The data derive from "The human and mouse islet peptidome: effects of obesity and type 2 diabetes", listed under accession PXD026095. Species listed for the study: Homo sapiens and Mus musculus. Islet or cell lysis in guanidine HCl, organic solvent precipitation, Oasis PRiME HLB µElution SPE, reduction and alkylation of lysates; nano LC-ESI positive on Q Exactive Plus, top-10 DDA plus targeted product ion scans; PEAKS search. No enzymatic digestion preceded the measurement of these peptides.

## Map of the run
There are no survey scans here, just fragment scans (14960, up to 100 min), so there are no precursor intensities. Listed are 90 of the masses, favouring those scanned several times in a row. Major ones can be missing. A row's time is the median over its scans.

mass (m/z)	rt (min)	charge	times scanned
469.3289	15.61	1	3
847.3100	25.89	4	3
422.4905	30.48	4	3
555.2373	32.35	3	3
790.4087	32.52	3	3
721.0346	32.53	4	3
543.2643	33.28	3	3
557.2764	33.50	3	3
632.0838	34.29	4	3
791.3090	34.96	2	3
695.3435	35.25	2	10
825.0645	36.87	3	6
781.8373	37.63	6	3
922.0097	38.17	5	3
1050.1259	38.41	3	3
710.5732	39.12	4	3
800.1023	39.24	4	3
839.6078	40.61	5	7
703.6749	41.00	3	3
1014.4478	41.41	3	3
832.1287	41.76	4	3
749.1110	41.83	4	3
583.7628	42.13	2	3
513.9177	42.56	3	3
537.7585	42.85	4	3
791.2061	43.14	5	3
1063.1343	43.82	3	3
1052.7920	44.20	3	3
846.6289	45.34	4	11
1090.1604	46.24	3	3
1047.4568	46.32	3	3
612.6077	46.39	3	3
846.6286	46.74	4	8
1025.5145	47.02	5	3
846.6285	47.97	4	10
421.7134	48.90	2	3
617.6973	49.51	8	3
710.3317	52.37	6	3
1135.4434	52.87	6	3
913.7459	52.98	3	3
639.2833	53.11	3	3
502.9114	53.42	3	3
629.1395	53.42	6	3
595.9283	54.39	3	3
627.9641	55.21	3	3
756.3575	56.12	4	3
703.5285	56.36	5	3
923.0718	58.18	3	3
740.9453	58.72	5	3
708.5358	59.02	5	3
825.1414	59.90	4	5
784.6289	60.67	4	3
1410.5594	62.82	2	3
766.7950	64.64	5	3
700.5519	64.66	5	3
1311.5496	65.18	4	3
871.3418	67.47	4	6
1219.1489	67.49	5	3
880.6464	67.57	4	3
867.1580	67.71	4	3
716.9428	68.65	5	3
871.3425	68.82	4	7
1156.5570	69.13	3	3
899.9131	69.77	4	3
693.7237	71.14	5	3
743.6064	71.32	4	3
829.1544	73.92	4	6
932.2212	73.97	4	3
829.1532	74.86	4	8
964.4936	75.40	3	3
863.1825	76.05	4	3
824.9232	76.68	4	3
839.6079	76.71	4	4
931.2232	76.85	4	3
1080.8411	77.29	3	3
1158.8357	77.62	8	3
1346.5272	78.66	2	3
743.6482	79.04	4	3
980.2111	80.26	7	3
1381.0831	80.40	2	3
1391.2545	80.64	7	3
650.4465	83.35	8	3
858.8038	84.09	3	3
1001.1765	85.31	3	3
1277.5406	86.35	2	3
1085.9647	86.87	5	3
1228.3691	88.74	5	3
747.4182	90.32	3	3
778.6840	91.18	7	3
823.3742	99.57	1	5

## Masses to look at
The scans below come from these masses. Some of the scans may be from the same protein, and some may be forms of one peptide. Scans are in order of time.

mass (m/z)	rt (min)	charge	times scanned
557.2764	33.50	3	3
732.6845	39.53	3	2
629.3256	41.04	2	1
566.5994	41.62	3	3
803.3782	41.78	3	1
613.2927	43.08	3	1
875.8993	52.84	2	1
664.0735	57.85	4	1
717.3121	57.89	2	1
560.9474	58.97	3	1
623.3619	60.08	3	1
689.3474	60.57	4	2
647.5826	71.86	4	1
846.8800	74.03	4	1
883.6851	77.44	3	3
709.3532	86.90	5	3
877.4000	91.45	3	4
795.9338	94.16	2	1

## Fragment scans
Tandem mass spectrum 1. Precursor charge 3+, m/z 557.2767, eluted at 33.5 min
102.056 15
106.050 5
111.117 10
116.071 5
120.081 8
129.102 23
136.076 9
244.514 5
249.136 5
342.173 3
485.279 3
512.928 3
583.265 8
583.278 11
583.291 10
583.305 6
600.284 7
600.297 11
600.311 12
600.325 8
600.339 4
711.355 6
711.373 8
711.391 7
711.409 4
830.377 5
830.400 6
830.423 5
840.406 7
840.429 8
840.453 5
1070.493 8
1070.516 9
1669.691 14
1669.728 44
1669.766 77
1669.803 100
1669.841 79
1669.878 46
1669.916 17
Identified fragments: 102.056 imm E, 106.050 y1, 120.081 imm F, 342.173 b6-H2O++, 485.279 b4, 583.278 y5, 600.311 b5, 711.373 y6, 830.400 b7, 840.429 y7, 1070.516 y9, 1669.803 precursor
ID: RSLQDTEEKSRSFS
Match probability: 0.90

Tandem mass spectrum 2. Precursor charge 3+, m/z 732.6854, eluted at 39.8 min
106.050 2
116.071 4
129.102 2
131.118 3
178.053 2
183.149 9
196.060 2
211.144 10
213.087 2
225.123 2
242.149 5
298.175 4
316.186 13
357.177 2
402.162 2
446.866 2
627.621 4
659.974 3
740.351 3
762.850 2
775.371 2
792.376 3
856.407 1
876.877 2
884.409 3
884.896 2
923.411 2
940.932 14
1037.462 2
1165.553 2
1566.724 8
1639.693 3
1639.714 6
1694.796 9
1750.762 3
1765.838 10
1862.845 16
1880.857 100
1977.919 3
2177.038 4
Identified fragments: 106.050 y1, 183.149 internal PL-CO, 211.144 internal PL, 213.087 internal DP, 225.123 b2-NH3, 242.149 b2, 298.175 y3-H2O, 316.186 y3, 357.177 b3, 402.162 internal SQAD, 740.351 b13++, 775.371 b14-NH3++, 940.932 b17++, 1566.724 b14, 1694.796 b15, 1765.838 b16, 1862.845 b17-H2O, 1880.857 b17, 1977.919 b18
ID: LQDTEEKSRSFSASQADPLS
Match probability: 0.90

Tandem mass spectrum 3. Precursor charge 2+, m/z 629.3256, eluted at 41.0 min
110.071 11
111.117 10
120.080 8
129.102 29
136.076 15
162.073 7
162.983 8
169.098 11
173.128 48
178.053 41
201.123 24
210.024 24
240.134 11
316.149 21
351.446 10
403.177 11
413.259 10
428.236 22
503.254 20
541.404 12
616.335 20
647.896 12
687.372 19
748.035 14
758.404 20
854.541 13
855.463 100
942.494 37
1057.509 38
Identified fragments: 169.098 internal PA, 173.128 a2, 201.123 b2, 240.134 internal PAA, 316.149 b3, 403.177 b4, 428.236 y9++, 503.254 y5, 616.335 y6, 687.372 y7, 758.404 y8, 855.463 y9, 942.494 y10, 1057.509 y11
ID: SLDSPAALAERGA
Match probability: 0.99

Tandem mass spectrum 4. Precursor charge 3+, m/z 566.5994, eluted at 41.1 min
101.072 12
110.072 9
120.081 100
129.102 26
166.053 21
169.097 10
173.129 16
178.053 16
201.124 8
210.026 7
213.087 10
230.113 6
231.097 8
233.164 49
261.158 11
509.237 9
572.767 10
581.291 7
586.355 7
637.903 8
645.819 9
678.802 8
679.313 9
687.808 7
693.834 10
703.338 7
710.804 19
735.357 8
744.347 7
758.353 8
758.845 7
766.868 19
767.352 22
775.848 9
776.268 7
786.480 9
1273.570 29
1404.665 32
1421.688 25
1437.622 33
Identified fragments: 101.072 imm Q, 110.072 imm H, 120.081 imm F, 166.053 y1, 230.113 y2-CH4SO, 233.164 a2, 261.158 b2, 581.291 b10++, 645.819 b11++, 693.834 b12-H2O++, 710.804 y12-NH3++, 758.353 b13-NH3++, 766.868 b13++, 767.352 y13-NH3++, 775.848 y13++, 1404.665 b12, 1437.622 y12
ID: FLGEGHHRVQENQM[Oxidation]
Match probability: 0.90

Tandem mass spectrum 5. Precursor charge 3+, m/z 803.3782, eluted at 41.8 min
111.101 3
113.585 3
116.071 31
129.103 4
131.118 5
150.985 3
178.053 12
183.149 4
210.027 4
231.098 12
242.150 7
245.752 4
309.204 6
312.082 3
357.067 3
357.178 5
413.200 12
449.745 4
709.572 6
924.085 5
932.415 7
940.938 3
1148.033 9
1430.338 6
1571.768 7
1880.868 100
Against scan 2, the neutral mass is about 212.08 Da heavier. Recurring here: scan 2's b2, b3, b17 and b17++.
Identified fragments: 116.071 y1, 231.098 y2, 242.150 b2, 357.178 b3, 413.200 y4-H2O, 940.938 b17++, 1148.033 y21++, 1880.868 b17
ID: LQDTEEKSRSFSASQADPLSDP
Match probability: 0.90

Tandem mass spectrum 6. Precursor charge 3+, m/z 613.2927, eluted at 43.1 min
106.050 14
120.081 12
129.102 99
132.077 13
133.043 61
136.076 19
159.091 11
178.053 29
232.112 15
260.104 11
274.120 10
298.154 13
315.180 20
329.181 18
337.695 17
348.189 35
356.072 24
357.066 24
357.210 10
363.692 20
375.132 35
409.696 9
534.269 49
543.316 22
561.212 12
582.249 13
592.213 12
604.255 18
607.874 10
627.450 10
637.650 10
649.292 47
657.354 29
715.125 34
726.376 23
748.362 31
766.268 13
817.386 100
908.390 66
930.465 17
Identified fragments: 106.050 y1, 133.043 imm C(cam), 159.091 imm W, 232.112 internal C[Carbamidomethyl]V-CO, 260.104 internal C[Carbamidomethyl]V, 274.120 internal C[Carbamidomethyl]I, 315.180 internal WK, 329.181 b6++, 348.189 y4, 357.210 b3, 375.132 internal C[Carbamidomethyl]VD, 534.269 y5, 543.316 b5, 561.212 internal C[Carbamidomethyl]VDW, 582.249 y10-H2O++, 649.292 y6, 657.354 b6, 748.362 y7, 817.386 b7, 908.390 y8, 930.465 b8
ID: KVESVNC[Carbamidomethyl]IC[Carbamidomethyl]VDWKGGS
Match probability: 0.99

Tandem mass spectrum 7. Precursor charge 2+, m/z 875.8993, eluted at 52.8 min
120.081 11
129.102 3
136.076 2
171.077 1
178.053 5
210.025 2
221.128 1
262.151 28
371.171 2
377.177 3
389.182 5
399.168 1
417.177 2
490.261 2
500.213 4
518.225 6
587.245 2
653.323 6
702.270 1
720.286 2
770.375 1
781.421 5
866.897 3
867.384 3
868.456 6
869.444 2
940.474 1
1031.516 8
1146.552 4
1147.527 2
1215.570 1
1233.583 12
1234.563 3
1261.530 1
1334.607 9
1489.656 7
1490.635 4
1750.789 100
Identified fragments: 120.081 imm F, 136.076 imm Y, 262.151 y2, 377.177 y3, 389.182 a4, 399.168 b4-H2O, 417.177 b4, 490.261 y4, 500.213 b5-H2O, 518.225 b5, 587.245 b6-H2O, 653.323 y5, 702.270 b7-H2O, 720.286 b7, 781.421 y6, 866.897 precursor-H2O++, 867.384 precursor-NH3++, 868.456 y7, 1031.516 y8, 1146.552 y9, 1215.570 y10-H2O, 1233.583 y10, 1261.530 b11, 1334.607 y11, 1489.656 b13, 1750.789 precursor
ID: [Gln->pyro-Glu]-QGTFTSDYSKYLDSR
Match probability: 0.99

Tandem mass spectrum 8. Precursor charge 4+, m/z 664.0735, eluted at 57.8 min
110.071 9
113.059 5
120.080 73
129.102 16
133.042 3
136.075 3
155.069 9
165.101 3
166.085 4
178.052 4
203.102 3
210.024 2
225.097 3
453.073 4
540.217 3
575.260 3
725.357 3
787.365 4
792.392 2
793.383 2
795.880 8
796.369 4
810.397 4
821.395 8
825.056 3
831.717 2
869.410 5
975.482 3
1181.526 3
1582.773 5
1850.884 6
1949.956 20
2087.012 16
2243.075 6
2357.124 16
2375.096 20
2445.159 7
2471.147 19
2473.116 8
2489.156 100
Identified fragments: 110.071 imm H, 120.080 imm F, 133.042 imm C(cam), 165.101 y1, 225.097 internal HS, 575.260 b5, 725.357 b19+++, 787.365 b14-NH3++, 792.392 b21+++, 795.880 b14++, 869.410 b15++, 975.482 b17++, 1850.884 b16, 1949.956 b17, 2087.012 b18, 2243.075 b20-H2O, 2357.124 b21-H2O, 2375.096 b21, 2471.147 b22-H2O, 2489.156 b22
ID: KC[Carbamidomethyl]NTATC[Carbamidomethyl]ATQRLANFLVHSSNNF-[Amidated]
Match probability: 0.90

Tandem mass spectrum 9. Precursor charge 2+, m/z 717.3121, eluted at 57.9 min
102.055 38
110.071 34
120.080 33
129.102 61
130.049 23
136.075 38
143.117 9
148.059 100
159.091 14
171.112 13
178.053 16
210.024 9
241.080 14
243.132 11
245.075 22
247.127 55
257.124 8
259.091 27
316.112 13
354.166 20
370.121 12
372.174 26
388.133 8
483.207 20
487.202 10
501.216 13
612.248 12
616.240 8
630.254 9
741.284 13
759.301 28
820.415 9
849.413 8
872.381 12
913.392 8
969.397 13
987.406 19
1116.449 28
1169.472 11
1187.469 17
Identified fragments: 102.055 a1, 130.049 y1-H2O, 143.117 internal AV-CO, 148.059 y1, 171.112 internal AV, 241.080 b2-H2O, 243.132 internal EL, 245.075 internal DE, 247.127 y2, 259.091 b2, 316.112 internal DEA, 354.166 b3-H2O, 370.121 internal EEE-H2O, 372.174 b3, 388.133 internal EEE, 483.207 b4-H2O, 487.202 internal EELD, 501.216 b4, 612.248 b5-H2O, 630.254 b5, 741.284 b6-H2O, 759.301 b6, 872.381 b7, 969.397 b8-H2O, 987.406 b8, 1116.449 b9, 1169.472 b10-H2O
ID: EELEEELDEAVE
Match probability: 0.99

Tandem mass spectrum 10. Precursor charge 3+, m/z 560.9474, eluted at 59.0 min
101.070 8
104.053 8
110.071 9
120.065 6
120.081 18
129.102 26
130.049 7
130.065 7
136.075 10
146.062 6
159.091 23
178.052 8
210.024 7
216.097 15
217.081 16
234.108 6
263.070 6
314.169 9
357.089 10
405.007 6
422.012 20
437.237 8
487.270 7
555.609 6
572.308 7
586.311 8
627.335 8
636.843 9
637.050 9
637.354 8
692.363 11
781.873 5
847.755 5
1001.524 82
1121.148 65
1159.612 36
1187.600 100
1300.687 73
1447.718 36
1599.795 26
Identified fragments: 101.070 imm Q, 104.053 imm M, 120.065 y1, 120.081 imm F, 159.091 imm W, 216.097 y2-H2O, 217.081 y2-NH3, 234.108 y2, 314.169 b5++, 437.237 b7++, 627.335 b5, 1001.524 b8, 1159.612 a9, 1187.600 b9, 1300.687 b10, 1447.718 b11
ID: RRAQDFVQWLM[Oxidation]NT
Match probability: 0.99

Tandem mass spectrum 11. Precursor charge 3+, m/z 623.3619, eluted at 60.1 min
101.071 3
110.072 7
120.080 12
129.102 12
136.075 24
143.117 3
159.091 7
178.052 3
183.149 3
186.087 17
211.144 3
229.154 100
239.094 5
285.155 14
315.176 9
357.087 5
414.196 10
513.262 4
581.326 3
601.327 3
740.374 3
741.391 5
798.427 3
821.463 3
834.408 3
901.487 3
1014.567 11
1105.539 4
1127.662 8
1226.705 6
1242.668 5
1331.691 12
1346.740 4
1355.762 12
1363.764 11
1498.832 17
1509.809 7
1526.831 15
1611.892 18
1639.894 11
Identified fragments: 136.075 imm Y, 186.087 b2, 211.144 y2-H2O, 229.154 y2, 285.155 b3, 414.196 b4, 513.262 b5, 1346.740 b12-NH3, 1363.764 b12, 1498.832 a13, 1509.809 b13-NH3, 1526.831 b13
ID: NAVEVLKREPLNYLPL
Match probability: 0.90

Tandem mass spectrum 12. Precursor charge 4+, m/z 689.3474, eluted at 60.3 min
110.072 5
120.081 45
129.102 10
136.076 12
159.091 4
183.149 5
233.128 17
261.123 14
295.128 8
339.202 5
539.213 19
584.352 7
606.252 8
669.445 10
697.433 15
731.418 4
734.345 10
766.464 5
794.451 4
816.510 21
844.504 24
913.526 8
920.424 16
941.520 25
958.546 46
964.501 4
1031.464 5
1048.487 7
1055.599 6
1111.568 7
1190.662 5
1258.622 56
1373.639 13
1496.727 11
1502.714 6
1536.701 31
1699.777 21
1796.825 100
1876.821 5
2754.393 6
Identified fragments: 110.072 imm H, 120.081 imm F, 136.076 imm Y, 159.091 imm W, 233.128 internal PY-CO, 261.123 internal PY, 295.128 y2, 339.202 internal PLQ, 539.213 internal PYYD, 584.352 b5, 606.252 y5, 697.433 b6, 734.345 y6, 816.510 a7, 844.504 b7, 920.424 y7, 941.520 b8-NH3, 958.546 b8, 1031.464 y8-NH3, 1048.487 y8, 1055.599 b9, 1258.622 y10, 1373.639 y11, 1536.701 y12, 1699.777 y13, 1796.825 y14
ID: KRLGELFNPYYDPLQWKSSHFE
Match probability: 0.99

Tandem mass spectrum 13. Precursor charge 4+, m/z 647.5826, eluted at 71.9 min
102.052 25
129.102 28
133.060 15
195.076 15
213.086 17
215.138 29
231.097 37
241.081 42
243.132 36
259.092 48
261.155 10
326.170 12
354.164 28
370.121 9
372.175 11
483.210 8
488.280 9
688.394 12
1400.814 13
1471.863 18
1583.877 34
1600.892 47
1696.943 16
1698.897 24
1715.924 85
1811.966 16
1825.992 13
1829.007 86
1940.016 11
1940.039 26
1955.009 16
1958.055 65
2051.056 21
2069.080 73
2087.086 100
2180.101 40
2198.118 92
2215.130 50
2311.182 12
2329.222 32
Relative to scan 9, the neutral mass is about 1153.69 Da heavier. Recurring here: scan 9's b2 and b3. Moved by the same mass: scan 9's y2 to 1400.814 (y12 here).
Identified fragments: 133.060 y1, 215.138 internal EL-CO, 231.097 a2, 241.081 b2-H2O, 243.132 internal EL, 259.092 b2, 261.155 y2, 354.164 b3-H2O, 372.175 b3, 483.210 b4-H2O, 488.280 y4, 688.394 y6, 1400.814 y12, 1471.863 y13, 1583.877 y14-NH3, 1600.892 y14, 1698.897 y15-NH3, 1715.924 y15, 1811.966 y16-NH3, 1829.007 y16, 1940.039 y17-H2O, 1958.055 y17, 2069.080 y18-H2O, 2087.086 y18, 2198.118 y19-H2O, 2311.182 y20-H2O, 2329.222 y20
ID: EELEEELDEAVERSLKSILNKN
Match probability: 0.99

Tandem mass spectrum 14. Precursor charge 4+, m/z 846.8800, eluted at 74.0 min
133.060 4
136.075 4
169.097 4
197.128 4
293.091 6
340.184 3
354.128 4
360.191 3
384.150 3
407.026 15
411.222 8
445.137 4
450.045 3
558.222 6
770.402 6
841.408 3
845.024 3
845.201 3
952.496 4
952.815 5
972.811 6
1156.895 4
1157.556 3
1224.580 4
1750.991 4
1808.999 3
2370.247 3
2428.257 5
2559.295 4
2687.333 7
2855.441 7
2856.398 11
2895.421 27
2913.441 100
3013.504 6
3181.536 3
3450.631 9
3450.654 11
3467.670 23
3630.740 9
Identified fragments: -
ID: unassigned

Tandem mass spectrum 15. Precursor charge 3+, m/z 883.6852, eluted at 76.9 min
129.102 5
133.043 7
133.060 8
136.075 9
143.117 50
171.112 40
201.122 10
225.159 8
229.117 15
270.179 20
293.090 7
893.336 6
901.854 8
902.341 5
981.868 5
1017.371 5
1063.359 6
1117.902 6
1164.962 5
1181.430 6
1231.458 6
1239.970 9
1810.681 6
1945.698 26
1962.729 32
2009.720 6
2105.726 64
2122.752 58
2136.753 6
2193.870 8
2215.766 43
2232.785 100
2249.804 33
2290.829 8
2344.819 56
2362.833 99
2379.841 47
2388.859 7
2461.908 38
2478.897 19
Identified fragments: -
ID: none found

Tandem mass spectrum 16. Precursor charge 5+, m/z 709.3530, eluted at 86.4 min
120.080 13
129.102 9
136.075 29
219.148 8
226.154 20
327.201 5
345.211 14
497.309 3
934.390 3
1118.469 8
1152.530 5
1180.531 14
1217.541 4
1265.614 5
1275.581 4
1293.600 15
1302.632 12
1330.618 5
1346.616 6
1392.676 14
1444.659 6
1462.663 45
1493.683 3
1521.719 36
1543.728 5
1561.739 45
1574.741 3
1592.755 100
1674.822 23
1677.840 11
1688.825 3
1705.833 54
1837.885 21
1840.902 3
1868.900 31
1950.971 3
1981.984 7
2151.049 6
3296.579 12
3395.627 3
Identified fragments: -
ID: no confident match

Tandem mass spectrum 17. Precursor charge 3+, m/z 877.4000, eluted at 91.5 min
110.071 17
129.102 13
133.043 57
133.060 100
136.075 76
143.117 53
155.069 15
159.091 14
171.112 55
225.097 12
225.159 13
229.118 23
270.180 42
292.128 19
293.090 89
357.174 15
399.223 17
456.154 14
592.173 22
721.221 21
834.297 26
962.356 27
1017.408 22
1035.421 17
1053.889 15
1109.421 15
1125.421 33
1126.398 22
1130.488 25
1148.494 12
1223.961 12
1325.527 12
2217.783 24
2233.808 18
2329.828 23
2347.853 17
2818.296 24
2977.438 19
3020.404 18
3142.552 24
Identified fragments: -
ID: unidentified

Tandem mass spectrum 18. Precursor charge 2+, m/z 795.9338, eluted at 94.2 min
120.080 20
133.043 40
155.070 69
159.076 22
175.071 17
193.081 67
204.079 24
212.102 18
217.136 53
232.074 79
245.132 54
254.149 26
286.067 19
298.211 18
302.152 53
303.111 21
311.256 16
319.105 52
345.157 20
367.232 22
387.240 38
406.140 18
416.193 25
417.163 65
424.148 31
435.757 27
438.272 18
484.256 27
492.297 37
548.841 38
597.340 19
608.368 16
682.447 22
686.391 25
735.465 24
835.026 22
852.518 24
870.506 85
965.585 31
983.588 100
Identified fragments: 133.043 imm C(cam), 175.071 y2-H2O, 193.081 y2, 217.136 a2, 245.132 b2, 298.211 internal ALL, 302.152 b3, 303.111 internal AC[Carbamidomethyl]A, 319.105 internal C[Carbamidomethyl]AS, 345.157 internal LAC[Carbamidomethyl], 406.140 y4-H2O, 416.193 internal LAC[Carbamidomethyl]A, 424.148 y4, 597.340 b6-H2O, 870.506 b9, 965.585 b10-H2O, 983.588 b10
ID: MLGITVLAALLAC[Carbamidomethyl]ASS
Match probability: 0.90

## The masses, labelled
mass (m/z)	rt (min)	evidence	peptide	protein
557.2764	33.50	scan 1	RSLQDTEEKSRSFS	GCG
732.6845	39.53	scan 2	LQDTEEKSRSFSASQADPLS	GCG
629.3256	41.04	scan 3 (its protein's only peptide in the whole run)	SLDSPAALAERGA	CRH (rests on one peptide)
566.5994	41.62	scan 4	FLGEGHHRVQENQM[Oxidation]	CHGB
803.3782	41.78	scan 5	LQDTEEKSRSFSASQADPLSDP	GCG
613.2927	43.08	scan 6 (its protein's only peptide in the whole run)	KVESVNC[Carbamidomethyl]IC[Carbamidomethyl]VDWKGGS	PNLIP (rests on one peptide)
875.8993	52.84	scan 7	[Gln->pyro-Glu]-QGTFTSDYSKYLDSR	GCG
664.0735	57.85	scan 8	KC[Carbamidomethyl]NTATC[Carbamidomethyl]ATQRLANFLVHSSNNF-[Amidated]	IAPP
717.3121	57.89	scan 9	EELEEELDEAVE	PCSK2
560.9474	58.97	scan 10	RRAQDFVQWLM[Oxidation]NT	GCG
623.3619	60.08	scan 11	NAVEVLKREPLNYLPL	IAPP
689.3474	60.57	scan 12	KRLGELFNPYYDPLQWKSSHFE	CHGB
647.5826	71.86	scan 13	EELEEELDEAVERSLKSILNKN	PCSK2
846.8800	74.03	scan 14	unassigned	-
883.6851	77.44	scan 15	unassigned	-
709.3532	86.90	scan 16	unassigned	-
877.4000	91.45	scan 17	unassigned	-
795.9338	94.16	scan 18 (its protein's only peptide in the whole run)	MLGITVLAALLAC[Carbamidomethyl]ASS	CTRC (rests on one peptide)

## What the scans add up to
- Scans 1, 2, 5, 7 and 10: 5 peptides of Pro-glucagon (GCG, P01275, Homo sapiens). These scans cover residues 21-44 and 55-81 of its 180 residues.
- Scans 4 and 12: 2 peptides of Secretogranin-1 (CHGB, P05060, Homo sapiens). These scans cover residues 440-453 and 516-537 of its 677 residues.
- Scans 8 and 11: 2 peptides of Islet amyloid polypeptide (IAPP, P10997, Homo sapiens). These scans cover residues 34-56 and 74-89 of its 89 residues.
- Scans 9 and 13: 2 peptides of Neuroendocrine convertase 2 (PCSK2, P16519, Homo sapiens). These scans cover residues 617-638 of its 638 residues.